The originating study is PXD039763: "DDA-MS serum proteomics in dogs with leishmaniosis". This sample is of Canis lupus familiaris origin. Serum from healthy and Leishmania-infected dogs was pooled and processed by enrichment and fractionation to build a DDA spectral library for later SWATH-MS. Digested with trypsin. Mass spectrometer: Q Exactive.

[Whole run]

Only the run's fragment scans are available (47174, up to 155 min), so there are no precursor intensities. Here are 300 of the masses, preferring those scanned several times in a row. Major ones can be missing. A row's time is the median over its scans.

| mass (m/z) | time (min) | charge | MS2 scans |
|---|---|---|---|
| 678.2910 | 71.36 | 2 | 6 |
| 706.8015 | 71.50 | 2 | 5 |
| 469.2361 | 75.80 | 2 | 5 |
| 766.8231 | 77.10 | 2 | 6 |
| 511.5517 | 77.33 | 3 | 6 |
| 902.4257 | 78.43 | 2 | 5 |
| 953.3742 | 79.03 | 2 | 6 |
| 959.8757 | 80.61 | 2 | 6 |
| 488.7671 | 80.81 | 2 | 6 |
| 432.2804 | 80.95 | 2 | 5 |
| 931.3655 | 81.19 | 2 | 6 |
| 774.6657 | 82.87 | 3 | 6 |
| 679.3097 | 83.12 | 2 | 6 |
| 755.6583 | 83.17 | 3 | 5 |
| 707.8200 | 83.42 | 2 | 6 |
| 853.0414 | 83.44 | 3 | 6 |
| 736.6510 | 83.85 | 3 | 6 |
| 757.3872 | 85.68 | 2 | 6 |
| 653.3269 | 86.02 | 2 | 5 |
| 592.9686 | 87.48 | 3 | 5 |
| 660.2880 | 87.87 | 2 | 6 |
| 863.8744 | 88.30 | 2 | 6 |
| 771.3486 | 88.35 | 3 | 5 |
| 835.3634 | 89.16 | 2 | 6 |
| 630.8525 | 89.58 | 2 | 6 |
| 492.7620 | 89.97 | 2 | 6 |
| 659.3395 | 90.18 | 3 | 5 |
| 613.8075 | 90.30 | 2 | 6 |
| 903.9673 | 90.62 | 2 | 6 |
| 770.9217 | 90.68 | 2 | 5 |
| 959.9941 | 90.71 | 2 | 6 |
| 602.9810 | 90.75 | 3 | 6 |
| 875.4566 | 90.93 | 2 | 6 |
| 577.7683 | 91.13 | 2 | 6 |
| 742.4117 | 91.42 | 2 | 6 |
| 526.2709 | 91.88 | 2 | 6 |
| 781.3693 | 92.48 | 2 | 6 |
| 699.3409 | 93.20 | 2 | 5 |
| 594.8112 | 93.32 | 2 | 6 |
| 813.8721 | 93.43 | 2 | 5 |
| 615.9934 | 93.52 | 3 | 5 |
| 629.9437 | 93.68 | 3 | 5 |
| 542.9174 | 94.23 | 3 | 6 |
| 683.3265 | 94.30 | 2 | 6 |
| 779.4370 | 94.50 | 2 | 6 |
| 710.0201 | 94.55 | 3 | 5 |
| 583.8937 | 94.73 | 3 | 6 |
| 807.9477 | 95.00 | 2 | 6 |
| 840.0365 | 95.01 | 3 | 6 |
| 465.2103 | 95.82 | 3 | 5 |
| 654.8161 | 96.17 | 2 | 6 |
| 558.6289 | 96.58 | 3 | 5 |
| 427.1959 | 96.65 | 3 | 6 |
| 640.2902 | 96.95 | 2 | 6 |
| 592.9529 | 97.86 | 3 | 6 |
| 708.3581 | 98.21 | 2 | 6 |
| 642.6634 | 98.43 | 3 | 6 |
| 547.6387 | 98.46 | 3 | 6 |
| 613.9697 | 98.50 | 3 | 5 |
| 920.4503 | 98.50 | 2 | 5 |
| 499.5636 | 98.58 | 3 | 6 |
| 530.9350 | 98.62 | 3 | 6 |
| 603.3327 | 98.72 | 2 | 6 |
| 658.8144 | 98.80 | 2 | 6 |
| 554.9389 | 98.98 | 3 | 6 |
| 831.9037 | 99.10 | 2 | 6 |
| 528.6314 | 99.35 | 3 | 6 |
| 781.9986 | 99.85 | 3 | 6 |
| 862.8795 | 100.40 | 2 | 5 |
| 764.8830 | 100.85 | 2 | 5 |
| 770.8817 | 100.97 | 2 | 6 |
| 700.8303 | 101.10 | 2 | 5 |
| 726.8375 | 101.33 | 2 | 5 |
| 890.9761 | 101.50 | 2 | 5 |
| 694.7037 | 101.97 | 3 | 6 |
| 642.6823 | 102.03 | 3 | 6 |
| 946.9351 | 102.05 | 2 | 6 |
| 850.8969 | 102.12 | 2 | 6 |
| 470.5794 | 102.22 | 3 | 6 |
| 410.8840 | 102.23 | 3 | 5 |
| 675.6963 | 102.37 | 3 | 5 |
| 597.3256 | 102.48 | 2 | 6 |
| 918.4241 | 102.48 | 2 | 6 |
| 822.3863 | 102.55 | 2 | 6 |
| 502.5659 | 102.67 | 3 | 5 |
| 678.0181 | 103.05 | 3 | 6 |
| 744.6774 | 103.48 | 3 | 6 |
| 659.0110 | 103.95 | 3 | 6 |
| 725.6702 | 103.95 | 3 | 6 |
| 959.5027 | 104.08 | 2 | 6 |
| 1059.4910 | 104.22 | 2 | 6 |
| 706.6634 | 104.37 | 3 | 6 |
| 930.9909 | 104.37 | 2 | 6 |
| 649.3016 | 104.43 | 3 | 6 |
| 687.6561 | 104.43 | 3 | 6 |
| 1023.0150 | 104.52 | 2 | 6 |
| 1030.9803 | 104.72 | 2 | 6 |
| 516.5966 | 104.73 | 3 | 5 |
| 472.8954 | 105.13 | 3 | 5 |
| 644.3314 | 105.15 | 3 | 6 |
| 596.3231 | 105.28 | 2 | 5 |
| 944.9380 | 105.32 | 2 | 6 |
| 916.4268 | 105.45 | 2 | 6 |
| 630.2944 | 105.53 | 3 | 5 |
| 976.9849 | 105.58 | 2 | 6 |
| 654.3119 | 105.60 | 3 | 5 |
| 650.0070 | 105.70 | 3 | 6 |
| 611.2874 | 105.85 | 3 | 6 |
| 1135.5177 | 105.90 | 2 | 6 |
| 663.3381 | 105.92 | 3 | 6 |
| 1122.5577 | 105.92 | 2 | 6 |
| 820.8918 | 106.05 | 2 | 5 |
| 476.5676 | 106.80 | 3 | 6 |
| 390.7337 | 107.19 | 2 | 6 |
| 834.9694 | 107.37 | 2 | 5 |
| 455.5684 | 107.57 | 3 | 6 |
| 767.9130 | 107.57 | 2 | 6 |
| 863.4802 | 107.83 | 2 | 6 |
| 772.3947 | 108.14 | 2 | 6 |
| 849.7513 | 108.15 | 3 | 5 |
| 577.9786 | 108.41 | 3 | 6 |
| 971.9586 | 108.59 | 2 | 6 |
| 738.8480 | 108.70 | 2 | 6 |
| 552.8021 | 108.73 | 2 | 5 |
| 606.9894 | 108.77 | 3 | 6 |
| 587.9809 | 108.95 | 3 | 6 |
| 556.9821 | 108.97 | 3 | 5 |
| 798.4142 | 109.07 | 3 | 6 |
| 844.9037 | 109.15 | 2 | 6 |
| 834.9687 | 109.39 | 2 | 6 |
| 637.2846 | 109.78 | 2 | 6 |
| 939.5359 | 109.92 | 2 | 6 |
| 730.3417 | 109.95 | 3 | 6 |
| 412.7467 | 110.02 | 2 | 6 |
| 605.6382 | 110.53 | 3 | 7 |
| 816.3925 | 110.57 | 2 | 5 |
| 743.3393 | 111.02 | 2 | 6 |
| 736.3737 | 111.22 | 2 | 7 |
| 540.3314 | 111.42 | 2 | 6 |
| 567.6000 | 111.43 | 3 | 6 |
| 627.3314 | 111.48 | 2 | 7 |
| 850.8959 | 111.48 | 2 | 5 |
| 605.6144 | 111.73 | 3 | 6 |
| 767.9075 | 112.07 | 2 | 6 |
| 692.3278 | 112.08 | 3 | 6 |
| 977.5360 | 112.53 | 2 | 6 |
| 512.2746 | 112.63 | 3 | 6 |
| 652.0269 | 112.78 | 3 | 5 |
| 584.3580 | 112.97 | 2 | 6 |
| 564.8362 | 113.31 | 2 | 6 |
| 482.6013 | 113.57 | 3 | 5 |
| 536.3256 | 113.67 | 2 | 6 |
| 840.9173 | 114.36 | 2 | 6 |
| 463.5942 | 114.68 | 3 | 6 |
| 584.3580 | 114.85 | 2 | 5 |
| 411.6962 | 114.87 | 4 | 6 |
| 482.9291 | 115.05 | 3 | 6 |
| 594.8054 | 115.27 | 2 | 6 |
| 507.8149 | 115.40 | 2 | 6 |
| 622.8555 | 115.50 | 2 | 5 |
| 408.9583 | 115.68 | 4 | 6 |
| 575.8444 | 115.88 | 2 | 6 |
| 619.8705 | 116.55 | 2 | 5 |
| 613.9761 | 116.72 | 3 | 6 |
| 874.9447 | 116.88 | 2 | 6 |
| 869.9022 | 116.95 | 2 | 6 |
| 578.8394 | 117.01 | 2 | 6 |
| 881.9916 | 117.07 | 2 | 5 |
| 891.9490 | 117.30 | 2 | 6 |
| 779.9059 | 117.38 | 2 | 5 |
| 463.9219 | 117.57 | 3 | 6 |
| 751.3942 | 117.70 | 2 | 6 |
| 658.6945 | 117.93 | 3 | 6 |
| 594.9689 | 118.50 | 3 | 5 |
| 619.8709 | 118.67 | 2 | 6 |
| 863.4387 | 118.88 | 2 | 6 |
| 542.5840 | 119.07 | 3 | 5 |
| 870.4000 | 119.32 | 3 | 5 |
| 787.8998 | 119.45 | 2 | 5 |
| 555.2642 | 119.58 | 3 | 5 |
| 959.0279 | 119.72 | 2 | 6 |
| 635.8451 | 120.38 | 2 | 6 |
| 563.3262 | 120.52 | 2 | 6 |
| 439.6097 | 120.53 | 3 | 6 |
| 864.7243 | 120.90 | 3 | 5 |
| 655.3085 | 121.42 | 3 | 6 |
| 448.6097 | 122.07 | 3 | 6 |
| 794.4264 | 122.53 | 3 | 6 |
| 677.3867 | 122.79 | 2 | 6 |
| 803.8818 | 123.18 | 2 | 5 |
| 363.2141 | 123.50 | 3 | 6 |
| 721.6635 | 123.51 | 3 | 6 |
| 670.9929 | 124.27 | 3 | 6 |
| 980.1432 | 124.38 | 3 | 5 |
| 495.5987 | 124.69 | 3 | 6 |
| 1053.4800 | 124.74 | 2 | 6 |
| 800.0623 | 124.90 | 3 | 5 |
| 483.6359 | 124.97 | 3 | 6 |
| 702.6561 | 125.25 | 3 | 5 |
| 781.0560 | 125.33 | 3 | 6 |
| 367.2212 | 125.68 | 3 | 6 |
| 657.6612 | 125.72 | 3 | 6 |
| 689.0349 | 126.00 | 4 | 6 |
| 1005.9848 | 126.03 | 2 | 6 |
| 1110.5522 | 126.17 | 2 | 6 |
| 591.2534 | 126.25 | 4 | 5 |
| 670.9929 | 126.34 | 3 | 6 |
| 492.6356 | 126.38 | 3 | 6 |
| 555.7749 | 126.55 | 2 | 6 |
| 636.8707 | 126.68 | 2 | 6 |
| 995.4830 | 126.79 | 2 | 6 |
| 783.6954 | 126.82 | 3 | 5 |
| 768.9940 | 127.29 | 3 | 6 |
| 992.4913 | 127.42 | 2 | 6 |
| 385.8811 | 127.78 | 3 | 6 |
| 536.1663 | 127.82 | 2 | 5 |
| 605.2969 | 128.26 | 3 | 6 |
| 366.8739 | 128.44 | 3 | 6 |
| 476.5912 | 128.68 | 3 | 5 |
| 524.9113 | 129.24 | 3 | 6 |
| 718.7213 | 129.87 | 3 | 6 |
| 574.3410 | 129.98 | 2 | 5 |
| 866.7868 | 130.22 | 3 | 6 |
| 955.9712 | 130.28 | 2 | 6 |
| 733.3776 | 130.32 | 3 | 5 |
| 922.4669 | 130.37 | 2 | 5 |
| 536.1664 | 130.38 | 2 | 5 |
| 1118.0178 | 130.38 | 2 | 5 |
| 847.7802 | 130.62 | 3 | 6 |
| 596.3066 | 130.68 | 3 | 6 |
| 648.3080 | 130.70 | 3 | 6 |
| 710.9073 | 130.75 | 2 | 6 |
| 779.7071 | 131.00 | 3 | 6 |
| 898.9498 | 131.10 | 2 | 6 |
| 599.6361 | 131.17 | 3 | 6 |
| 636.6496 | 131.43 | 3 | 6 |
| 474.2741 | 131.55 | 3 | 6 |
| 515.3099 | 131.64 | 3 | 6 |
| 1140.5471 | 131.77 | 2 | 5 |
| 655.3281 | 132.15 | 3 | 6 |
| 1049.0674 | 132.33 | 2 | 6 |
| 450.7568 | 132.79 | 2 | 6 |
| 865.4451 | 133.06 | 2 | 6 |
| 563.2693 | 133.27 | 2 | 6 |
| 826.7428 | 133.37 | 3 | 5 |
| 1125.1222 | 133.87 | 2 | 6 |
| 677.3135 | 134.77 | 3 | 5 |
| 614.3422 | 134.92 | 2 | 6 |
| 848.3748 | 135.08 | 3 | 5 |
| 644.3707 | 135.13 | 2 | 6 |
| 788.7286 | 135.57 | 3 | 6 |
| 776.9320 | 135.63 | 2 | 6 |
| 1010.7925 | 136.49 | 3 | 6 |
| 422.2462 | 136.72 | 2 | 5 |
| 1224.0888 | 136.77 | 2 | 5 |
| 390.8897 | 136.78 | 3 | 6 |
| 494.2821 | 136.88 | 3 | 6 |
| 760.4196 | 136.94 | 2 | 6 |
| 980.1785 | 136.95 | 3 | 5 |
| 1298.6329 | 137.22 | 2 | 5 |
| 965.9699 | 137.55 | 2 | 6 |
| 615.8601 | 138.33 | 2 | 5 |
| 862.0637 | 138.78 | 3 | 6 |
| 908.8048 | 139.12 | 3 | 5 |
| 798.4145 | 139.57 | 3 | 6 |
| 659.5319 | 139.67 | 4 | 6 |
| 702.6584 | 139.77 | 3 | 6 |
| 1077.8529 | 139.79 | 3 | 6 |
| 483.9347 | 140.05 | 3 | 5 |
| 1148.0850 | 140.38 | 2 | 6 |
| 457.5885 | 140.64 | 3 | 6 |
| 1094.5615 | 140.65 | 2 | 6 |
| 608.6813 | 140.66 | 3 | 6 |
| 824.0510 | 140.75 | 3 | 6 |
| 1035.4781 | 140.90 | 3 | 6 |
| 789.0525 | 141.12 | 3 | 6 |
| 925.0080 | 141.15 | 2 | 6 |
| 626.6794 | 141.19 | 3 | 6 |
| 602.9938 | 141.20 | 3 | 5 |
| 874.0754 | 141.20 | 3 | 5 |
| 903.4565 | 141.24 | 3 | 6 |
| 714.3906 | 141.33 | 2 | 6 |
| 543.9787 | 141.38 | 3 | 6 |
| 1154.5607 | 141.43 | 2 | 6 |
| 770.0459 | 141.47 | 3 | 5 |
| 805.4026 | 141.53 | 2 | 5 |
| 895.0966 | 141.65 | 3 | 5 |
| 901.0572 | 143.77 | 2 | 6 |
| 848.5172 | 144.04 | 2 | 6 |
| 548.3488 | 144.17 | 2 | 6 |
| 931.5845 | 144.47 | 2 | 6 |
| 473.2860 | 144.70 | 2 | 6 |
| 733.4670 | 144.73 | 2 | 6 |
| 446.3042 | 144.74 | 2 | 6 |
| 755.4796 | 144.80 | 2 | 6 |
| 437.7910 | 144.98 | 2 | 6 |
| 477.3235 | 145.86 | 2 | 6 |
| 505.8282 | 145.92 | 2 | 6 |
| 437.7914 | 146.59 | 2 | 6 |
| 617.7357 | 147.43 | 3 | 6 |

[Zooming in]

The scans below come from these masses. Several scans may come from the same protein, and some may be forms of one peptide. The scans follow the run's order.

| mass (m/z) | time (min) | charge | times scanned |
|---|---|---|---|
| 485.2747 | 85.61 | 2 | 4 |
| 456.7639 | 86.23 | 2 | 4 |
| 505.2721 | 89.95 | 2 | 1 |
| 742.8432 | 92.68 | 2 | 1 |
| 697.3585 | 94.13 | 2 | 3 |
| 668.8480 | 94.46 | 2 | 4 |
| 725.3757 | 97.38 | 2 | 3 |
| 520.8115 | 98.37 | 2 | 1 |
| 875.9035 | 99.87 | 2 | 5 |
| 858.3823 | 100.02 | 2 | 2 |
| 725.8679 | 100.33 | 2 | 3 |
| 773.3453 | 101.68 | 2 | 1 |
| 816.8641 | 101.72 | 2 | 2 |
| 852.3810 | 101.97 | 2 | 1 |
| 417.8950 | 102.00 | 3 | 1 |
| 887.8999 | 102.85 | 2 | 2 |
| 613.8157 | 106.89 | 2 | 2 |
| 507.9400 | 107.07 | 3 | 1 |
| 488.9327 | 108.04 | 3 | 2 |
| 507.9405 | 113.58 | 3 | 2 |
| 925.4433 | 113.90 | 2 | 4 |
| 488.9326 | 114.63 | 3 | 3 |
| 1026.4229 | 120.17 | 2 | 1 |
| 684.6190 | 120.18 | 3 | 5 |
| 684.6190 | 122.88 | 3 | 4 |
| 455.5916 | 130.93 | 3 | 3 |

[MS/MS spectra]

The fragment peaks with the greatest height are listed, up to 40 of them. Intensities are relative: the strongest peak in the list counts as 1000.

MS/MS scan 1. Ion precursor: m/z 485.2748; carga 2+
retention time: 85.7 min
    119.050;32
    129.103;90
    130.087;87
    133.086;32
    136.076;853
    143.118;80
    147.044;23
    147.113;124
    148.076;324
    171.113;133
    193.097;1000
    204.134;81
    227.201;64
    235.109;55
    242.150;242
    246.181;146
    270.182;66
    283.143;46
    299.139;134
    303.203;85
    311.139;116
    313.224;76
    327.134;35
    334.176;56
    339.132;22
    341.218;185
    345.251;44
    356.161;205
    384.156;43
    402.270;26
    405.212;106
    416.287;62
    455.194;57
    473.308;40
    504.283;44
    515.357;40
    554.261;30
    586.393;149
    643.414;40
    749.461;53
Candidate: [Carbamidomethyl]-YYAVAVVK
Assignment confidence: fairly confident
From: Serotransferrin (INHCA, A0A8C0TKF4)
Identified fragments:
129.103	y_1-H2O
130.087	y_1-NH3
136.076	Y immonium
143.118	internal AV-CO
147.113	y_1
171.113	internal AV
193.097	a_1
235.109	internal YA
242.150	internal AVA
246.181	y_2
270.182	internal VAV
334.176	internal YAV
341.218	internal AVAV
345.251	y_3
356.161	a_2
384.156	b_2
405.212	internal YAVA
416.287	y_4
455.194	b_3
515.357	y_5
554.261	b_4
586.393	y_6
749.461	y_7

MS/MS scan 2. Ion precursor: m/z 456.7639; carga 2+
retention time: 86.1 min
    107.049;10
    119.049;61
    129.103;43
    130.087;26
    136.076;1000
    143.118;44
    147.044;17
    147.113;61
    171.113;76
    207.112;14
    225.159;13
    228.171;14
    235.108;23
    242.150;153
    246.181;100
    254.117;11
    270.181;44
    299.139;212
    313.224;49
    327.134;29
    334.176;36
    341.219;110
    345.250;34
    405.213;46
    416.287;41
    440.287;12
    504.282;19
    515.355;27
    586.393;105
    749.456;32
Against scan 1, this peptide measures about 57.02 Da lighter. The peaks in common include that scan's y_1, y_2, y_3, y_4, y_5, y_6 and y_7. Shifted by that mass: that scan's b_2 to 327.134.
Candidate: YYAVAVVK
Assignment confidence: confident
From: Serotransferrin (INHCA, A0A8C0TKF4)
Identified fragments:
129.103	y_1-H2O
130.087	y_1-NH3
136.076	Y immonium
143.118	internal AV-CO
147.113	y_1
171.113	internal AV
207.112	internal YA-CO
228.171	y_2-H2O
235.108	internal YA
242.150	internal AVA
246.181	y_2
270.181	internal VAV
299.139	a_2
327.134	b_2
334.176	internal YAV
341.219	internal AVAV
345.250	y_3
405.213	internal YAVA
416.287	y_4
515.355	y_5
586.393	y_6
749.456	y_7

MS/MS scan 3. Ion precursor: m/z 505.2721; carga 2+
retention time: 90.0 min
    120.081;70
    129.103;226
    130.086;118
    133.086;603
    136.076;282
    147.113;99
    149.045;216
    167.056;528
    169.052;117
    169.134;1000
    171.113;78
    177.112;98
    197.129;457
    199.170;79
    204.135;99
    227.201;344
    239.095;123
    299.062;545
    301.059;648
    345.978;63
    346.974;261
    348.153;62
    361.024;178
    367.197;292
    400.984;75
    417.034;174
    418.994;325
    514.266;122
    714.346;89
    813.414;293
Candidate: PVVAEFYGK
Assignment confidence: confident
From: Serotransferrin (INHCA, A0A8C0TKF4)
Identified fragments:
120.081	F immonium
129.103	y_1-H2O
130.086	y_1-NH3
136.076	Y immonium
147.113	y_1
169.134	a_2
197.129	b_2
204.135	y_2
348.153	internal AEF
367.197	y_3
514.266	y_4
714.346	y_6
813.414	y_7

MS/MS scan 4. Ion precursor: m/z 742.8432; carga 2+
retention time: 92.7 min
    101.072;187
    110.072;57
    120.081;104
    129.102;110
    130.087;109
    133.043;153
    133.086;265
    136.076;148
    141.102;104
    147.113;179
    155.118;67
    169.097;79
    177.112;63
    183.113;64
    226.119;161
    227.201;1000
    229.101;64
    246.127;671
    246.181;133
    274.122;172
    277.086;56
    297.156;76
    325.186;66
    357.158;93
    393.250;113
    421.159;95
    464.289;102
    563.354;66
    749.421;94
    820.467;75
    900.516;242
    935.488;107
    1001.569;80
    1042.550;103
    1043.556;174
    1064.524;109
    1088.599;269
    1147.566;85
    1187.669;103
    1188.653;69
Candidate: C[Carbamidomethyl]LM[Oxidation]EDAGEVAFVK
Assignment confidence: confident
From: Serotransferrin (INHCA, A0A8C0TKF4)
Identified fragments:
120.081	F immonium
129.102	y_1-H2O
130.087	y_1-NH3
133.043	a_1
147.113	y_1
246.127	a_2
246.181	y_2
274.122	b_2
357.158	b_3-CH4SO
393.250	y_3
421.159	b_3
464.289	y_4
563.354	y_5
749.421	y_7
820.467	y_8
935.488	y_9
1064.524	y_10
1147.566	y_11-CH4SO
Probable second peptide in the scan: APQVSTPTLVEVSR, 2+, precursor 742.41. Ions: b_2 169.097, b_3 297.156, y_8 900.516, y_9 1001.569, y_10 1088.599, y_11 1187.669

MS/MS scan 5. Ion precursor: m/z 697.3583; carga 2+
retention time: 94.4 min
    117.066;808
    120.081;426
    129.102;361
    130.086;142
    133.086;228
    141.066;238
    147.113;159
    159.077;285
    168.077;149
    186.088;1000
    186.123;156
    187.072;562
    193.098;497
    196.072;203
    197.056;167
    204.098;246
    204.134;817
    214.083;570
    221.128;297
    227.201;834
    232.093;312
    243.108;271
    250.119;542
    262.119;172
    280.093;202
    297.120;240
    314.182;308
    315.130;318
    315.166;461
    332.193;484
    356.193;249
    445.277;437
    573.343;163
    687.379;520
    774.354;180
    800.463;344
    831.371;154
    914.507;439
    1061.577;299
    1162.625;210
Candidate: [Carbamidomethyl]-SSTFNLNQLQGK
Assignment confidence: leaning
From: Serotransferrin (INHCA, A0A8C0TKF4), if the peptide is right
Identified fragments:
117.066	a_1
120.081	F immonium
129.102	y_1-H2O
130.086	y_1-NH3
147.113	y_1
186.088	internal QG
186.123	y_2-H2O
204.098	a_2
204.134	y_2
214.083	b_2-H2O
232.093	b_2
243.108	internal NQ
262.119	internal FN
314.182	y_3-H2O
315.130	b_3-H2O
315.166	y_3-NH3
332.193	y_3
356.193	internal LNQ
445.277	y_4
687.379	y_6
800.463	y_7
914.507	y_8
1061.577	y_9
1162.625	y_10

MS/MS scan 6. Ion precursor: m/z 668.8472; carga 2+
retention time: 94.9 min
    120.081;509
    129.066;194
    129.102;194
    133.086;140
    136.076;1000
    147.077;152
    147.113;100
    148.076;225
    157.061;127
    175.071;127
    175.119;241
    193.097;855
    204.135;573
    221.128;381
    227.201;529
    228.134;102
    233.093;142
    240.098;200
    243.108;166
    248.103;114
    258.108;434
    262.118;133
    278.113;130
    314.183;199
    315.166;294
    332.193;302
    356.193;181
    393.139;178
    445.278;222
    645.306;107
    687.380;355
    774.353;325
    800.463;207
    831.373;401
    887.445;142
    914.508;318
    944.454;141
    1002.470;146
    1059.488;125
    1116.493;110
Candidate: SSTFNLNQLQGK
Assignment confidence: confident
From: Serotransferrin (INHCA, A0A8C0TKF4)
Identified fragments:
120.081	F immonium
129.102	y_1-H2O
147.077	a_2
147.113	y_1
157.061	b_2-H2O
175.071	b_2
204.135	y_2
258.108	b_3-H2O
314.183	y_3-H2O
315.166	y_3-NH3
332.193	y_3
356.193	internal LNQ
445.278	y_4
687.380	y_6
800.463	y_7
914.508	y_8

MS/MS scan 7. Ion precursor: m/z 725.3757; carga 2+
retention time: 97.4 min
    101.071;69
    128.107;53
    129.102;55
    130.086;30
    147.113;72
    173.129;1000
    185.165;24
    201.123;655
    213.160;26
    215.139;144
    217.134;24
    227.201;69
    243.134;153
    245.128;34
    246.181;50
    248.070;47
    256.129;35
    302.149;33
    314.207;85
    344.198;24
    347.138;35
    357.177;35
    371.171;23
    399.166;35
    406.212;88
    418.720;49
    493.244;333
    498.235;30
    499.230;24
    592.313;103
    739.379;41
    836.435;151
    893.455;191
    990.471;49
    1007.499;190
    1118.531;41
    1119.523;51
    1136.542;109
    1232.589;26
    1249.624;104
Candidate: TVLENGPFVSC[Carbamidomethyl]VK
Assignment confidence: confident
From: Serotransferrin (INHCA, A0A8C0TKF4)
Identified fragments:
129.102	y_1-H2O
130.086	y_1-NH3
147.113	y_1
173.129	a_2
185.165	internal VL-CO
201.123	b_2
213.160	internal VL
215.139	internal LE-CO
217.134	internal PF-CO
243.134	internal LE
245.128	internal PF
246.181	y_2
248.070	internal SC[Carbamidomethyl]
302.149	internal GPF
314.207	b_3
344.198	internal PFV
347.138	internal VSC[Carbamidomethyl]
357.177	internal LEN
406.212	y_3
418.720	y_7(2+)
493.244	y_4
592.313	y_5
739.379	y_6
836.435	y_7
893.455	y_8
990.471	y_9-NH3
1007.499	y_9
1118.531	y_10-H2O
1119.523	y_10-NH3
1136.542	y_10
1232.589	y_11-NH3
1249.624	y_11

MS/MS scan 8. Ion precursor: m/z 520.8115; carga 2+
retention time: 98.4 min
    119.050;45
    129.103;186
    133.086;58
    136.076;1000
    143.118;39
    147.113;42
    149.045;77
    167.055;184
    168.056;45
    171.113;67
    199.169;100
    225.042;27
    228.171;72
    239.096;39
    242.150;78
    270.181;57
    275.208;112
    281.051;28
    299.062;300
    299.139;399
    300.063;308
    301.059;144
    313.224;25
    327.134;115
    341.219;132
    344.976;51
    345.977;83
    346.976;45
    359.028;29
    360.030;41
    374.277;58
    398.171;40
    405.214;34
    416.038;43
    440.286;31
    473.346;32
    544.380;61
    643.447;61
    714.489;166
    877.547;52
Relative to scan 2, the neutral mass is about 128.10 Da heavier. Recurring here: scan 2's b_2 and y_1. Shifted by that mass: scan 2's y_2 to 374.277 (y_3 here), y_3 to 473.346 (y_4 here), y_4 to 544.380 (y_5 here), y_5 to 643.447 (y_6 here), y_6 to 714.489 (y_7 here).
Candidate: YYAVAVVKK
Assignment confidence: confident
From: Serotransferrin (INHCA, A0A8C0TKF4)
Identified fragments:
129.103	y_1-H2O
136.076	Y immonium
143.118	internal AV-CO
147.113	y_1
171.113	internal AV
228.171	internal VK
242.150	internal AVA
270.181	internal VAV
275.208	y_2
299.139	a_2
327.134	b_2
341.219	internal AVAV
374.277	y_3
398.171	b_3
405.214	internal YAVA
473.346	y_4
544.380	y_5
643.447	y_6
714.489	y_7
877.547	y_8

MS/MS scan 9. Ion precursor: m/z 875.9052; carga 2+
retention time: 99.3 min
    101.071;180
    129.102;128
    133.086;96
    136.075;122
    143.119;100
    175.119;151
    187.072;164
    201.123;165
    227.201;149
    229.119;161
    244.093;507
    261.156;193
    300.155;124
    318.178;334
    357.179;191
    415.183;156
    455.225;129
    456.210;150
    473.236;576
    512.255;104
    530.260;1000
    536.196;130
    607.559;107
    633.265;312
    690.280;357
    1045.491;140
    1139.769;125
Candidate: ADLDQYE[Carbamidomethyl]LLC[Carbamidomethyl]PDNK
Assignment confidence: tentative
Other candidates: ADLDQYELLC[Carbamidomethyl]PD[Carbamidomethyl]NK [doubtful]
The peaks do not settle the modification site.
From: Serotransferrin (INHCA, A0A8C0TKF4), if the peptide is right
Identified fragments under the best match:
101.071	Q immonium
129.102	y_1-H2O
136.075	Y immonium
187.072	b_2
261.156	y_2
300.155	b_3
357.179	internal LDQ
415.183	b_4
455.225	y_4-H2O
456.210	y_4-NH3
473.236	y_4
633.265	y_5
1045.491	y_8

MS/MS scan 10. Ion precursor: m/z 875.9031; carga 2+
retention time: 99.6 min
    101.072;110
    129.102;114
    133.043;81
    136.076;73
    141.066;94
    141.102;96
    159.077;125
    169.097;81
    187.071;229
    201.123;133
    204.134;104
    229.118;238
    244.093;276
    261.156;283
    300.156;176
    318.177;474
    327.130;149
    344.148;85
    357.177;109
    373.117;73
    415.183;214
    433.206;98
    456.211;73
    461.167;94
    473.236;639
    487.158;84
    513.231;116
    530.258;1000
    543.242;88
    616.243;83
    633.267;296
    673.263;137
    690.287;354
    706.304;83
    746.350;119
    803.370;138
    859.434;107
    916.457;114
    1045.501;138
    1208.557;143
Candidate: ADLDQYELLC[Carbamidomethyl]PD[Carbamidomethyl]NK
Assignment confidence: leaning
Other candidates: ADLDQYELLC[Carbamidomethyl]PDNK[Carbamidomethyl] [doubtful]; ADLDQYE[Carbamidomethyl]LLC[Carbamidomethyl]PDNK [doubtful]
The peaks do not settle the modification site.
From: Serotransferrin (INHCA, A0A8C0TKF4), if the peptide is right
Identified fragments under the best match:
101.072	Q immonium
129.102	y_1-H2O
133.043	C(cam) immonium
136.076	Y immonium
159.077	a_2
187.071	b_2
201.123	internal DL-CO
229.118	internal DL
244.093	internal DQ
261.156	y_2
300.156	b_3
344.148	internal DLD
357.177	internal LDQ
415.183	b_4
433.206	y_3
513.231	y_4-NH3
530.258	y_4
543.242	b_5
673.263	y_5-NH3
690.287	y_5
706.304	b_6
803.370	y_6
916.457	y_7
1045.501	y_8
1208.557	y_9

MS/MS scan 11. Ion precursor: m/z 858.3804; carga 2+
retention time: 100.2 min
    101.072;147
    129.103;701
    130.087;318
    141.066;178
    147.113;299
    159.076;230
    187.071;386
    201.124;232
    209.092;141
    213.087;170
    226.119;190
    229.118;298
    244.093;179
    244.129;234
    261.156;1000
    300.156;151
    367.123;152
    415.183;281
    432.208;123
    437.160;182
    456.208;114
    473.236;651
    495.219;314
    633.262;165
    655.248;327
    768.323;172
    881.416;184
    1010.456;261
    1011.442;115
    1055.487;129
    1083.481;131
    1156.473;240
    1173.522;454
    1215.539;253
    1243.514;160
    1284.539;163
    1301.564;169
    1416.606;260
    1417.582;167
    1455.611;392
Candidate: unknown

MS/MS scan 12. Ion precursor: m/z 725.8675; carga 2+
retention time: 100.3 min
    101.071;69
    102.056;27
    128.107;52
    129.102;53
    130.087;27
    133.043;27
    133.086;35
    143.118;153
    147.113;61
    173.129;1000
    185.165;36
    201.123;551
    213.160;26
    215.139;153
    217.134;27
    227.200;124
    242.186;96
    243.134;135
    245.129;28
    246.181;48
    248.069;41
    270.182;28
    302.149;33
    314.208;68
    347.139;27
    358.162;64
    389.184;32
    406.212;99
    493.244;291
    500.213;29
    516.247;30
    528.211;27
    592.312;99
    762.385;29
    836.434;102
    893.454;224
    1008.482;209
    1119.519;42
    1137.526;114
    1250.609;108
Compared with scan 7, this peptide measures about 0.98 Da heavier. The peaks in common include scan 7's b_3, y_1, y_2, y_3, y_4, y_5, y_7 and y_8. Shifted by that mass: that scan's y_9 to 1008.482, y_10 to 1137.526, y_11 to 1250.609.
Candidate: TVLEN[Deamidated]GPFVSC[Carbamidomethyl]VK
Assignment confidence: confident
From: Serotransferrin (INHCA, A0A8C0TKF4)
Identified fragments:
102.056	E immonium
129.102	y_1-H2O
130.087	y_1-NH3
133.043	C(cam) immonium
147.113	y_1
173.129	a_2
185.165	internal VL-CO
201.123	b_2
213.160	internal VL
215.139	internal LE-CO
217.134	internal PF-CO
243.134	internal LE
245.129	internal PF
246.181	y_2
248.069	internal SC[Carbamidomethyl]
302.149	internal GPF
314.208	b_3
347.139	internal VSC[Carbamidomethyl]
358.162	internal LEN[Deamidated]
389.184	y_3-NH3
406.212	y_3
493.244	y_4
592.312	y_5
836.434	y_7
893.454	y_8
1008.482	y_9
1119.519	y_10-H2O
1137.526	y_10
1250.609	y_11

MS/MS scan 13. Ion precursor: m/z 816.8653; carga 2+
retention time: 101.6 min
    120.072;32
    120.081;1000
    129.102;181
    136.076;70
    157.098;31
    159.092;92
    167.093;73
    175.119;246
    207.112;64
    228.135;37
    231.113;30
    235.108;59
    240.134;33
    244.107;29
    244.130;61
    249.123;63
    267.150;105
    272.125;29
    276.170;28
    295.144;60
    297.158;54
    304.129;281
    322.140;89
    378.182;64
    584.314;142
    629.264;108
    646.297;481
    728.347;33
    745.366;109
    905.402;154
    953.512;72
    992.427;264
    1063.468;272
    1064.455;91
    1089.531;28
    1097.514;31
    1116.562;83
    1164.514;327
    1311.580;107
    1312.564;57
Candidate: SSFFTASC[Carbamidomethyl]VPC[Carbamidomethyl]VDR
Assignment confidence: confident
From: Serotransferrin (INHCA, A0A8C0TKF4)
Identified fragments:
120.081	F immonium
175.119	y_1
207.112	internal SF-CO
231.113	internal FT-H2O
235.108	internal SF
249.123	internal FT
267.150	internal FF-CO
295.144	internal FF
304.129	b_3-H2O
322.140	b_3
646.297	y_5
728.347	y_6-NH3
745.366	y_6
905.402	y_7
992.427	y_8
1063.468	y_9
1164.514	y_10
1311.580	y_11

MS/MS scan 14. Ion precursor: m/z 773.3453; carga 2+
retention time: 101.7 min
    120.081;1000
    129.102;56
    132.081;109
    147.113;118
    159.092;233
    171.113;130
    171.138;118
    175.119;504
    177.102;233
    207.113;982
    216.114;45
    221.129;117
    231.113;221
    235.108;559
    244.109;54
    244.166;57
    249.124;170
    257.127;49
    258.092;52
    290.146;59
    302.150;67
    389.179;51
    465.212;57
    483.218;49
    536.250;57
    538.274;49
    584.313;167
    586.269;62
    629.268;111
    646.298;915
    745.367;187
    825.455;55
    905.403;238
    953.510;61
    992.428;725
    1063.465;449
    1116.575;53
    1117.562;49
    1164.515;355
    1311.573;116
Compared with scan 13, this peptide measures about 87.04 Da lighter. Shared peaks include that scan's y_1, y_5, y_6, y_7, y_8, y_9, y_10 and y_11. Moved by the same mass: that scan's b_3 to 235.108 (b_2 here).
Candidate: SFFTASC[Carbamidomethyl]VPC[Carbamidomethyl]VDR
Assignment confidence: confident
From: Serotransferrin (INHCA, A0A8C0TKF4)
Identified fragments:
120.081	F immonium
175.119	y_1
207.113	a_2
221.129	internal FT-CO
231.113	internal FT-H2O
235.108	b_2
249.124	internal FT
258.092	internal PC[Carbamidomethyl]
290.146	y_2
465.212	b_4-H2O
536.250	b_5-H2O
629.268	y_5-NH3
646.298	y_5
745.367	y_6
905.403	y_7
992.428	y_8
1063.465	y_9
1164.515	y_10
1311.573	y_11

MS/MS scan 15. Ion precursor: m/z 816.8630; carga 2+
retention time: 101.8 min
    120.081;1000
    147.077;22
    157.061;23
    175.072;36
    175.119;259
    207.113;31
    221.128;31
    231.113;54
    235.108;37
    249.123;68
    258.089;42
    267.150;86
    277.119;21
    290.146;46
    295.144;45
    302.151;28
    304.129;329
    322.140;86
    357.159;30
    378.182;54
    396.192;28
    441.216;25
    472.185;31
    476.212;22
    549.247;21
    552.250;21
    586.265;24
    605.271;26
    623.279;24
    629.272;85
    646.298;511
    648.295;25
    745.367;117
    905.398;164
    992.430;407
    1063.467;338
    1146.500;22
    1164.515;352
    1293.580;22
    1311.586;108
Same precursor as scan 13 and at about the same time. The peaks in common include that scan's y_1, y_5, y_6, y_7, y_8, y_9, y_10 and y_11.
Candidate: SSFFTASC[Carbamidomethyl]VPC[Carbamidomethyl]VDR
Assignment confidence: confident
From: Serotransferrin (INHCA, A0A8C0TKF4)
Identified fragments:
120.081	F immonium
147.077	a_2
157.061	b_2-H2O
175.072	b_2
175.119	y_1
207.113	internal SF-CO
221.128	internal FT-CO
231.113	internal FT-H2O
235.108	internal SF
249.123	internal FT
258.089	internal PC[Carbamidomethyl]
267.150	internal FF-CO
290.146	y_2
295.144	internal FF
304.129	b_3-H2O
322.140	b_3
357.159	internal C[Carbamidomethyl]VP
378.182	internal FFT-H2O
396.192	internal FFT
472.185	internal PC[Carbamidomethyl]VD
549.247	y_4
552.250	b_5-H2O
623.279	b_6-H2O
629.272	y_5-NH3
646.298	y_5
745.367	y_6
905.398	y_7
992.430	y_8
1063.467	y_9
1146.500	y_10-H2O
1164.515	y_10
1293.580	y_11-H2O
1311.586	y_11

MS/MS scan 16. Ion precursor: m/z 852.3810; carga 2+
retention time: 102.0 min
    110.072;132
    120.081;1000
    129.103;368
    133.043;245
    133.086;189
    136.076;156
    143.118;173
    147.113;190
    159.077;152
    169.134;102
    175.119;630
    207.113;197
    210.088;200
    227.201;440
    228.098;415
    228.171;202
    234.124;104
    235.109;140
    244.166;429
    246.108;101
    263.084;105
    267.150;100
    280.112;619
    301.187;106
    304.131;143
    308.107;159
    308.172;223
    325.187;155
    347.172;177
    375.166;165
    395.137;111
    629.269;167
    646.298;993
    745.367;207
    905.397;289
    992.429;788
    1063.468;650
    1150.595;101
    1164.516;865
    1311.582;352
Relative to scan 13, this peptide measures about 71.03 Da heavier. Recurring here: scan 13's y_1, y_5, y_6, y_7, y_8, y_9, y_10 and y_11.
Candidate: ASSFFTASC[Carbamidomethyl]VPC[Carbamidomethyl]VDR
Assignment confidence: confident
From: Serotransferrin (INHCA, A0A8C0TKF4)
Identified fragments:
120.081	F immonium
133.043	C(cam) immonium
159.077	b_2
175.119	y_1
207.113	internal SF-CO
228.098	b_3-H2O
235.109	internal SF
246.108	b_3
375.166	b_4-H2O
629.269	y_5-NH3
646.298	y_5
745.367	y_6
905.397	y_7
992.429	y_8
1063.468	y_9
1164.516	y_10
1311.582	y_11

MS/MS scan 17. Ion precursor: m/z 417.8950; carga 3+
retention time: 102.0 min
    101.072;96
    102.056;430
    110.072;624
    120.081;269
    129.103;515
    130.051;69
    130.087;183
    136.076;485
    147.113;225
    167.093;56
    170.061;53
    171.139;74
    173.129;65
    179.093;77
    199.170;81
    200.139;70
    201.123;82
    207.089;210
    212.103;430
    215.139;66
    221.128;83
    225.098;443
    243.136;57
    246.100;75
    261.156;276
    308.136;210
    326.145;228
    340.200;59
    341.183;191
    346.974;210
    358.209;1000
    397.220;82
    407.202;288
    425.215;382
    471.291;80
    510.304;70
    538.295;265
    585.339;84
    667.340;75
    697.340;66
Candidate: HSTVLENLPNK
Assignment confidence: confident
From: Serotransferrin (INHCA, A0A8C0TKF4)
Identified fragments:
102.056	E immonium
110.072	H immonium
129.103	y_1-H2O
130.087	y_1-NH3
147.113	y_1
173.129	internal TV-CO
201.123	internal TV
207.089	b_2-H2O
212.103	internal PN
215.139	internal LE-CO
225.098	b_2
243.136	internal LE
261.156	y_2
308.136	b_3-H2O
326.145	b_3
340.200	y_3-H2O
341.183	y_3-NH3
358.209	y_3
397.220	a_4
407.202	b_4-H2O
425.215	b_4
471.291	y_4
510.304	a_5
538.295	b_5
585.339	y_5
667.340	b_6

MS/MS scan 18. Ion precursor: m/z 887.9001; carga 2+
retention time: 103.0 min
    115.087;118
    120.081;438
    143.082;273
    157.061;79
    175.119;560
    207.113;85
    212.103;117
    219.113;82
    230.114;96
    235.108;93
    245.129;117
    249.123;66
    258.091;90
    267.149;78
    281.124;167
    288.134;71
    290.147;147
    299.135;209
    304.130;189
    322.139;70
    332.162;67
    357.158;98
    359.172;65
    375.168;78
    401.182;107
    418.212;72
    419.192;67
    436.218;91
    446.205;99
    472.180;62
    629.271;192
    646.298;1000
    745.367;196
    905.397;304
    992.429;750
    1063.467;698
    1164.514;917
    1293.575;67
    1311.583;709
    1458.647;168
Relative to scan 16, this peptide measures about 71.04 Da heavier. The peaks in common include scan 16's y_1, y_5, y_6, y_7, y_8, y_9, y_10 and y_11. Shifted by that mass: that scan's b_2 to 230.114 (b_3 here).
Candidate: AASSFFTASC[Carbamidomethyl]VPC[Carbamidomethyl]VDR
Assignment confidence: confident
From: Serotransferrin (INHCA, A0A8C0TKF4)
Identified fragments:
115.087	a_2
120.081	F immonium
143.082	b_2
175.119	y_1
207.113	internal SF-CO
212.103	b_3-H2O
230.114	b_3
235.108	internal SF
249.123	internal FT
258.091	internal PC[Carbamidomethyl]
290.147	y_2
299.135	b_4-H2O
304.130	internal SSF-H2O
322.139	internal SSF
357.158	internal C[Carbamidomethyl]VP
446.205	b_5-H2O
629.271	y_5-NH3
646.298	y_5
745.367	y_6
905.397	y_7
992.429	y_8
1063.467	y_9
1164.514	y_10
1293.575	y_11-H2O
1311.583	y_11
1458.647	y_12

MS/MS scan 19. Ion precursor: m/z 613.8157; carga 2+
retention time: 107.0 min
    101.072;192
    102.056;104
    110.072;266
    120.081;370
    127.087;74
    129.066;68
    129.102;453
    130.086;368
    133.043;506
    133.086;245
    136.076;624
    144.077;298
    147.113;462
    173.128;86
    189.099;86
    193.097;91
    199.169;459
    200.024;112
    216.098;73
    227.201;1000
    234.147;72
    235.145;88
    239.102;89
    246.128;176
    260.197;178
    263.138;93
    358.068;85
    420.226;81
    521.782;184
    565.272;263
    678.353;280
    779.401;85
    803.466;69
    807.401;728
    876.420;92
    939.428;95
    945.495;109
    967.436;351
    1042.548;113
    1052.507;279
Candidate: [Carbamidomethyl]-RTSYLEC[Carbamidomethyl]IK
Assignment confidence: tentative
From: Serotransferrin (INHCA, A0A8C0TKF4), if the peptide is right
Identified fragments:
102.056	E immonium
129.102	y_1-H2O
130.086	y_1-NH3
133.043	C(cam) immonium
136.076	Y immonium
147.113	y_1
260.197	y_2
420.226	y_3
565.272	b_4
678.353	b_5
779.401	a_6
807.401	b_6
967.436	b_7

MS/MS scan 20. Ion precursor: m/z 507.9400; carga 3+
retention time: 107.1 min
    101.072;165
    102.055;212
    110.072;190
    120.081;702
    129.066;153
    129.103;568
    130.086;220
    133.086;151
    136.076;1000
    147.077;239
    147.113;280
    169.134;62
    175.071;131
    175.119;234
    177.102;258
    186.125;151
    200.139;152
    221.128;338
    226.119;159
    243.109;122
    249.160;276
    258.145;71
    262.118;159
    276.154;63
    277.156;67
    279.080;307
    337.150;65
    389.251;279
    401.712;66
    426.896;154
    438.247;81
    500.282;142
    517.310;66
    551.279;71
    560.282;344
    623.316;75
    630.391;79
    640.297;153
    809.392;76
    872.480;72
Relative to scan 6, this peptide measures about 185.12 Da heavier. Recurring here: that scan's b_2 and y_1. Shifted by that mass: that scan's y_2 to 389.251 (y_3 here), y_3 to 517.310 (y_4 here), y_4 to 630.391 (y_5 here).
Candidate: SSTFNLNQLQGK[Carbamidomethyl]K
Assignment confidence: leaning
From: Serotransferrin (INHCA, A0A8C0TKF4), if the peptide is right
Identified fragments:
101.072	Q immonium
120.081	F immonium
129.103	y_1-H2O
130.086	y_1-NH3
147.077	a_2
147.113	y_1
175.071	b_2
389.251	y_3
500.282	y_4-NH3
517.310	y_4
630.391	y_5

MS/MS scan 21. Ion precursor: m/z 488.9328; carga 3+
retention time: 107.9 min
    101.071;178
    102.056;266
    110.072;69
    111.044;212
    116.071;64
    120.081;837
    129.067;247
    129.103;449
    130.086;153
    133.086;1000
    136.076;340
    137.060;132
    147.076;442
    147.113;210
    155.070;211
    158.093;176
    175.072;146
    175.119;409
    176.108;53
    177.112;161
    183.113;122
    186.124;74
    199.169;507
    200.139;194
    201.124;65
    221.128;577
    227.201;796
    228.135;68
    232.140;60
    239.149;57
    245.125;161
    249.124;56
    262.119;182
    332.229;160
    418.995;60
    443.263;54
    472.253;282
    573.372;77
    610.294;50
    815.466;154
Compared with scan 6, this peptide measures about 128.10 Da heavier. Shared peaks include that scan's b_2 and y_1. Shifted by that mass: scan 6's y_2 to 332.229 (y_3 here), y_4 to 573.372 (y_5 here), y_6 to 815.466 (y_7 here).
Candidate: SSTFNLNQLQGKK
Assignment confidence: fairly confident
From: Serotransferrin (INHCA, A0A8C0TKF4)
Identified fragments:
101.071	Q immonium
120.081	F immonium
129.103	y_1-H2O
130.086	y_1-NH3
147.076	a_2
147.113	y_1
175.072	b_2
332.229	y_3
443.263	y_4-NH3
573.372	y_5
815.466	y_7

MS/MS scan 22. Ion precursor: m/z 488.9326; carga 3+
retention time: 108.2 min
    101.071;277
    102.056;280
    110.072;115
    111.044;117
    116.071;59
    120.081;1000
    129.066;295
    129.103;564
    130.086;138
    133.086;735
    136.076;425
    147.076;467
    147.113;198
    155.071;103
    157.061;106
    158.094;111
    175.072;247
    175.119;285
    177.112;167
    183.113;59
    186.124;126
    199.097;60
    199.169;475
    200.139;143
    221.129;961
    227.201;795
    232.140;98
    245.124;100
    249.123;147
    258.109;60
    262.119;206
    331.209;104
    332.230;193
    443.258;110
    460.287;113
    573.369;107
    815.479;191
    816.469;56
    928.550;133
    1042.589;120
The same precursor as scan 21 and at about the same time. The peaks in common include scan 21's b_2, y_1, y_3, y_5 and y_7.
Candidate: SSTFNLNQLQGKK
Assignment confidence: confident
From: Serotransferrin (INHCA, A0A8C0TKF4)
Identified fragments:
101.071	Q immonium
120.081	F immonium
129.103	y_1-H2O
130.086	y_1-NH3
147.076	a_2
147.113	y_1
157.061	b_2-H2O
175.072	b_2
258.109	b_3-H2O
332.230	y_3
443.258	y_4-NH3
460.287	y_4
573.369	y_5
815.479	y_7
928.550	y_8
1042.589	y_9

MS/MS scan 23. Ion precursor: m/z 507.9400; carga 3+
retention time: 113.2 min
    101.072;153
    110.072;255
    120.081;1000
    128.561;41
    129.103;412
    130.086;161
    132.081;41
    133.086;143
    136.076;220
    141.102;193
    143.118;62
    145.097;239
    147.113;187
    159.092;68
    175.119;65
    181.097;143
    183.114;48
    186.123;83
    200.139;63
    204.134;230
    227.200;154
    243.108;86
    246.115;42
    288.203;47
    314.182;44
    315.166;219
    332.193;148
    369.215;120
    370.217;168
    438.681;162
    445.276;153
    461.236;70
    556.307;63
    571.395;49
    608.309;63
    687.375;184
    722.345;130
Against scan 6, this peptide measures about 185.12 Da heavier. Recurring here: scan 6's y_1, y_2, y_3, y_4 and y_6.
Candidate: [Carbamidomethyl]-KSSTFNLNQLQGK
Assignment confidence: leaning
From: Serotransferrin (INHCA, A0A8C0TKF4), if the peptide is right
Identified fragments:
101.072	Q immonium
120.081	F immonium
129.103	y_1-H2O
130.086	y_1-NH3
147.113	y_1
186.123	b_1
204.134	y_2
243.108	internal NQ
314.182	y_3-H2O
315.166	y_3-NH3
332.193	y_3
445.276	y_4
461.236	b_4
556.307	y_5-NH3
608.309	b_5
687.375	y_6
722.345	b_6

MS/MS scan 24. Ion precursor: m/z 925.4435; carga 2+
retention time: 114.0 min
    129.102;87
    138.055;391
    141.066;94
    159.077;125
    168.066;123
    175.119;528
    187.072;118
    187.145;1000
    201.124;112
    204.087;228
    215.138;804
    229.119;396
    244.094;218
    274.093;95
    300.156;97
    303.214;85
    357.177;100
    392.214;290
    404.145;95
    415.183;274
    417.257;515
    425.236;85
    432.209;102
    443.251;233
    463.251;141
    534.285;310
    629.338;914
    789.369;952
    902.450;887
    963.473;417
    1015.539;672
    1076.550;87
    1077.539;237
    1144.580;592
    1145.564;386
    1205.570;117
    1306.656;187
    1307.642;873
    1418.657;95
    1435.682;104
Candidate: ADLDQYELLC[Carbamidomethyl]PDNKR
Assignment confidence: confident
From: Serotransferrin (INHCA, A0A8C0TKF4)
Identified fragments:
159.077	a_2
175.119	y_1
187.072	b_2
201.124	internal DL-CO
229.119	internal DL
244.094	internal DQ
300.156	b_3
303.214	y_2
357.177	internal LDQ
415.183	b_4
417.257	y_3
629.338	y_5
789.369	y_6
902.450	y_7
1015.539	y_8
1144.580	y_9
1307.642	y_10

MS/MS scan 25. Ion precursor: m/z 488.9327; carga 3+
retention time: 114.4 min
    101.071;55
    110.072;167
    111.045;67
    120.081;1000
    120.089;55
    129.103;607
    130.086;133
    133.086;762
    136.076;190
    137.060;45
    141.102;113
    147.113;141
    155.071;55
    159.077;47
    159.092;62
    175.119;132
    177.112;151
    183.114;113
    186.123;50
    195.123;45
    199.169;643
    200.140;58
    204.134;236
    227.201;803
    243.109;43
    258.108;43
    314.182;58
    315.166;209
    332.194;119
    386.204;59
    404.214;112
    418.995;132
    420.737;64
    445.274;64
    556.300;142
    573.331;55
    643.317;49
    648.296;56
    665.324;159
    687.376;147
Relative to scan 6, this peptide measures about 128.10 Da heavier. The peaks in common include that scan's y_1, y_2, y_3, y_4 and y_6.
Candidate: KSSTFNLNQLQGK
Assignment confidence: confident
From: Serotransferrin (INHCA, A0A8C0TKF4)
Identified fragments:
101.071	Q immonium
120.081	F immonium
129.103	y_1-H2O
130.086	y_1-NH3
147.113	y_1
186.123	y_2-H2O
204.134	y_2
314.182	y_3-H2O
315.166	y_3-NH3
332.194	y_3
386.204	b_4-H2O
404.214	b_4
445.274	y_4
556.300	y_5-NH3
573.331	y_5
648.296	b_6-NH3
665.324	b_6
687.376	y_6

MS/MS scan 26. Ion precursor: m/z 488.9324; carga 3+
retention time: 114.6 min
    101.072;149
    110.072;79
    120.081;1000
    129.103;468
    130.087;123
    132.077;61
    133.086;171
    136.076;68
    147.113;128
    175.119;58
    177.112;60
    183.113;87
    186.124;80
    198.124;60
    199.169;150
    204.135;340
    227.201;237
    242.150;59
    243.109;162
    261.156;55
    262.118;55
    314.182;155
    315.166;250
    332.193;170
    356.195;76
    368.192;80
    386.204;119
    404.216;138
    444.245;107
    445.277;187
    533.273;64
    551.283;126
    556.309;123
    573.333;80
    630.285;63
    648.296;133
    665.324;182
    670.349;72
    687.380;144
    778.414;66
Same precursor as scan 25 and at about the same time. The peaks in common include that scan's b_4, b_6, y_1, y_2, y_3, y_4, y_5 and y_6.
Candidate: KSSTFNLNQLQGK
Assignment confidence: confident
From: Serotransferrin (INHCA, A0A8C0TKF4)
Identified fragments:
101.072	Q immonium
120.081	F immonium
129.103	y_1-H2O
130.087	y_1-NH3
147.113	y_1
186.124	y_2-H2O
198.124	b_2-H2O
204.135	y_2
242.150	internal QL
243.109	internal NQ
262.118	internal FN
314.182	y_3-H2O
315.166	y_3-NH3
332.193	y_3
356.195	internal LNQ
386.204	b_4-H2O
404.216	b_4
445.277	y_4
533.273	b_5-H2O
551.283	b_5
556.309	y_5-NH3
573.333	y_5
648.296	b_6-NH3
665.324	b_6
670.349	y_6-NH3
687.380	y_6
778.414	b_7

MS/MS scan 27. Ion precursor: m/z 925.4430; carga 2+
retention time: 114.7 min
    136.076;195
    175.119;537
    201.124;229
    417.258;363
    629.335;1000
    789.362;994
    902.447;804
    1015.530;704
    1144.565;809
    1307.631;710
The same precursor as scan 24. The peaks in common include that scan's y_1, y_3, y_5, y_6, y_7, y_8, y_9 and y_10.
Candidate: ADLDQYELLC[Carbamidomethyl]PDNKR
Assignment confidence: confident
From: Serotransferrin (INHCA, A0A8C0TKF4)
Identified fragments:
136.076	Y immonium
175.119	y_1
417.258	y_3
629.335	y_5
789.362	y_6
902.447	y_7
1015.530	y_8
1144.565	y_9
1307.631	y_10

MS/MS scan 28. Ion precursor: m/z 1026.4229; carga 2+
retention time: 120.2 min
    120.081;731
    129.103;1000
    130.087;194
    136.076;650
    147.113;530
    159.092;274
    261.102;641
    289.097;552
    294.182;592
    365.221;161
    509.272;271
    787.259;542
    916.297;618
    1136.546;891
Candidate: [Carbamidomethyl]-C[Carbamidomethyl]AC[Carbamidomethyl]SNHEPYFGYSGAFK
Assignment confidence: doubtful
From: Serotransferrin (INHCA, A0A8C0TKF4), if the peptide is right
Identified fragments:
120.081	F immonium
129.103	y_1-H2O
130.087	y_1-NH3
136.076	Y immonium
147.113	y_1
261.102	a_2
289.097	b_2
294.182	y_2
365.221	y_3
509.272	y_5
787.259	b_6
916.297	b_7
1136.546	y_10

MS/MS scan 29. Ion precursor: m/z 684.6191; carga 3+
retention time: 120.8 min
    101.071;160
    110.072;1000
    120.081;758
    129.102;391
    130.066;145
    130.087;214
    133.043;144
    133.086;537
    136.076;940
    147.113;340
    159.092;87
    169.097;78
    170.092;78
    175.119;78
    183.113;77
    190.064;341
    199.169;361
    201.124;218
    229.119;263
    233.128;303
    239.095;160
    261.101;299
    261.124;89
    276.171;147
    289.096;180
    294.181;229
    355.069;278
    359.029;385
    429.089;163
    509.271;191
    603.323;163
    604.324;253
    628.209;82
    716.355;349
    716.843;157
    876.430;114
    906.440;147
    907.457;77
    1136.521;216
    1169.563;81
Candidate: [Carbamidomethyl]-C[Carbamidomethyl]AC[Carbamidomethyl]SNHEPYFGYSGAFK
Assignment confidence: doubtful
From: Serotransferrin (INHCA, A0A8C0TKF4), if the peptide is right
Identified fragments:
110.072	H immonium
120.081	F immonium
129.102	y_1-H2O
130.087	y_1-NH3
133.043	C(cam) immonium
136.076	Y immonium
147.113	y_1
183.113	y_3(2+)
190.064	a_1
233.128	internal PY-CO
261.101	a_2
261.124	internal PY
276.171	y_2-H2O
289.096	b_2
294.181	y_2
509.271	y_5
876.430	y_8

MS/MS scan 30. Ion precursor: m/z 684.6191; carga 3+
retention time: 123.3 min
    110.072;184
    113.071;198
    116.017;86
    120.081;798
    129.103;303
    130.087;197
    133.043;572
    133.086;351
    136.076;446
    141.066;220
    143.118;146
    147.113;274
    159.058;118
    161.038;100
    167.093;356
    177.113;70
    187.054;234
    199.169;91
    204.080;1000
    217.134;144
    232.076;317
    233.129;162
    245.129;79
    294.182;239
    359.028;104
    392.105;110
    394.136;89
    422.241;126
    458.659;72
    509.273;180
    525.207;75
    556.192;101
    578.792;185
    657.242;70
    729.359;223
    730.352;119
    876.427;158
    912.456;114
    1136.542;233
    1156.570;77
Candidate: C[Carbamidomethyl]AC[Carbamidomethyl]SNH[Carbamidomethyl]EPYFGYSGAFK
Assignment confidence: leaning
From: Serotransferrin (INHCA, A0A8C0TKF4), if the peptide is right
Identified fragments:
110.072	H immonium
120.081	F immonium
129.103	y_1-H2O
130.087	y_1-NH3
133.043	a_1
136.076	Y immonium
147.113	y_1
204.080	a_2
232.076	b_2
294.182	y_2
392.105	b_3
394.136	b_6(2+)
422.241	y_4
458.659	b_7(2+)
509.273	y_5
525.207	internal SNH[Carbamidomethyl]E
556.192	internal C[Carbamidomethyl]SNH[Carbamidomethyl]
729.359	y_7
876.427	y_8
1136.542	y_10

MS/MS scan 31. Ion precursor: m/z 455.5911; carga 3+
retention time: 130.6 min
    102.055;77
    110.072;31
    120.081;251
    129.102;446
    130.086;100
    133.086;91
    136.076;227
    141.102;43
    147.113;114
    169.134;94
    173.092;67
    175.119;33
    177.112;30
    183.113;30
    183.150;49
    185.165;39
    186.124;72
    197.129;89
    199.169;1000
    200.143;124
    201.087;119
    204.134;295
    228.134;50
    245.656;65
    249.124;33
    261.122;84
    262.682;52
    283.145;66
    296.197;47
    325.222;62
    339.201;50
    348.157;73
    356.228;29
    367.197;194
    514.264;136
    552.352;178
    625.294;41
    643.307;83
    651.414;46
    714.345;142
Relative to scan 3, this peptide measures about 355.22 Da heavier. The peaks in common include that scan's y_1, y_2, y_3, y_4 and y_6. Moved by the same mass: scan 3's b_2 to 552.352 (b_5 here).
Candidate: NLKPVVAEFYGK
Assignment confidence: confident
From: Serotransferrin (INHCA, A0A8C0TKF4)
Identified fragments:
102.055	E immonium
120.081	F immonium
129.102	y_1-H2O
130.086	y_1-NH3
136.076	Y immonium
147.113	y_1
169.134	internal PV-CO
173.092	internal AE-CO
186.124	y_2-H2O
197.129	internal PV
200.143	a_2
201.087	internal AE
204.134	y_2
228.134	b_2
249.124	y_4-NH3(2+)
296.197	internal PVV
325.222	internal KPV
339.201	b_3-NH3
348.157	internal AEF
356.228	b_3
367.197	y_3
514.264	y_4
552.352	b_5
625.294	y_5-H2O
643.307	y_5
651.414	b_6
714.345	y_6

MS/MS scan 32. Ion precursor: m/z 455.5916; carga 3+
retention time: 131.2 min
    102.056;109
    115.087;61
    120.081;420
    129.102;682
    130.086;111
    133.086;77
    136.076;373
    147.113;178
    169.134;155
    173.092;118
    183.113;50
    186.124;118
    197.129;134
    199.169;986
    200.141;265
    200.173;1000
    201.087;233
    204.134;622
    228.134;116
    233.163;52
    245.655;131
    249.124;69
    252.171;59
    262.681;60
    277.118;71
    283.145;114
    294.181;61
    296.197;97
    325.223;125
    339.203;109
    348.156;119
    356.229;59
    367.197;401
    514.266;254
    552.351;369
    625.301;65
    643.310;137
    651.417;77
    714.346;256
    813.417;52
The same precursor as scan 31. Shared peaks include that scan's b_5, b_6, y_1, y_2, y_3, y_4, y_5 and y_6.
Candidate: NLKPVVAEFYGK
Assignment confidence: confident
From: Serotransferrin (INHCA, A0A8C0TKF4)
Identified fragments:
102.056	E immonium
120.081	F immonium
129.102	y_1-H2O
130.086	y_1-NH3
136.076	Y immonium
147.113	y_1
169.134	internal PV-CO
173.092	internal AE-CO
186.124	y_2-H2O
197.129	internal PV
200.141	a_2
201.087	internal AE
204.134	y_2
228.134	b_2
249.124	y_4-NH3(2+)
277.118	internal EF
296.197	internal PVV
325.223	internal KPV
339.203	b_3-NH3
348.156	internal AEF
356.229	b_3
367.197	y_3
514.266	y_4
552.351	b_5
625.301	y_5-H2O
643.310	y_5
651.417	b_6
714.346	y_6
813.417	y_7

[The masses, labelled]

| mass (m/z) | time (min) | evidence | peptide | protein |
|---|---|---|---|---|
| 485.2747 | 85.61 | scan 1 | [Carbamidomethyl]-YYAVAVVK | INHCA |
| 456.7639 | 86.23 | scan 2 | YYAVAVVK | INHCA |
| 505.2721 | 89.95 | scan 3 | PVVAEFYGK | INHCA |
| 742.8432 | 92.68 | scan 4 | C[Carbamidomethyl]LM[Oxidation]EDAGEVAFVK | INHCA |
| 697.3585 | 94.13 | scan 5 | [Carbamidomethyl]-SSTFNLNQLQGK (uncertain) | INHCA, if the peptide is right |
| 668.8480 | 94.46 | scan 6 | SSTFNLNQLQGK | INHCA |
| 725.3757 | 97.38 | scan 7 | TVLENGPFVSC[Carbamidomethyl]VK | INHCA |
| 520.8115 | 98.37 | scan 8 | YYAVAVVKK | INHCA |
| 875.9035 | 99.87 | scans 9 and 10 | ADLDQYELLC[Carbamidomethyl]PD[Carbamidomethyl]NK (uncertain) | INHCA, if the peptide is right |
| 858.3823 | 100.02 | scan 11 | no label | - |
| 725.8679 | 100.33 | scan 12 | TVLEN[Deamidated]GPFVSC[Carbamidomethyl]VK | INHCA |
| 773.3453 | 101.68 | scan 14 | SFFTASC[Carbamidomethyl]VPC[Carbamidomethyl]VDR | INHCA |
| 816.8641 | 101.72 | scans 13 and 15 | SSFFTASC[Carbamidomethyl]VPC[Carbamidomethyl]VDR | INHCA |
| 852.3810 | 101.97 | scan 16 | ASSFFTASC[Carbamidomethyl]VPC[Carbamidomethyl]VDR | INHCA |
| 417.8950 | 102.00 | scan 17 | HSTVLENLPNK | INHCA |
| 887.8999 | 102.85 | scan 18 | AASSFFTASC[Carbamidomethyl]VPC[Carbamidomethyl]VDR | INHCA |
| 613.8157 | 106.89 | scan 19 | [Carbamidomethyl]-RTSYLEC[Carbamidomethyl]IK (only a guess) | INHCA, if the peptide is right |
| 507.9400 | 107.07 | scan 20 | SSTFNLNQLQGK[Carbamidomethyl]K (uncertain) | INHCA, if the peptide is right |
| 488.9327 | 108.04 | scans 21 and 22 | SSTFNLNQLQGKK | INHCA |
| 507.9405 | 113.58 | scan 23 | [Carbamidomethyl]-KSSTFNLNQLQGK (uncertain) | INHCA, if the peptide is right |
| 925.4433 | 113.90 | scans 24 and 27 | ADLDQYELLC[Carbamidomethyl]PDNKR | INHCA |
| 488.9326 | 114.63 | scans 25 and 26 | KSSTFNLNQLQGK | INHCA |
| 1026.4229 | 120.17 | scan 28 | [Carbamidomethyl]-C[Carbamidomethyl]AC[Carbamidomethyl]SNHEPYFGYSGAFK (only a guess) | INHCA, if the peptide is right |
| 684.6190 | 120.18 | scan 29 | [Carbamidomethyl]-C[Carbamidomethyl]AC[Carbamidomethyl]SNHEPYFGYSGAFK (only a guess) | INHCA, if the peptide is right |
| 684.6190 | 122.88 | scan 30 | C[Carbamidomethyl]AC[Carbamidomethyl]SNH[Carbamidomethyl]EPYFGYSGAFK (uncertain) | INHCA, if the peptide is right |
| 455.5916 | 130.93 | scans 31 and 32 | NLKPVVAEFYGK | INHCA |

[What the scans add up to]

- Scans 1, 2, 3, 4, 6, 7, 8, 12, 13, 14, 15, 16, 17, 18, 21, 22, 24, 25, 26, 27, 31 and 32: 15 peptides of Serotransferrin (INHCA, A0A8C0TKF4). These scans cover residues 99-111, 146-157, 163-184, 217-232 and 267-305 of its 756 residues. Scans 5, 9, 10, 19, 20, 23, 28, 29 and 30 may belong here too.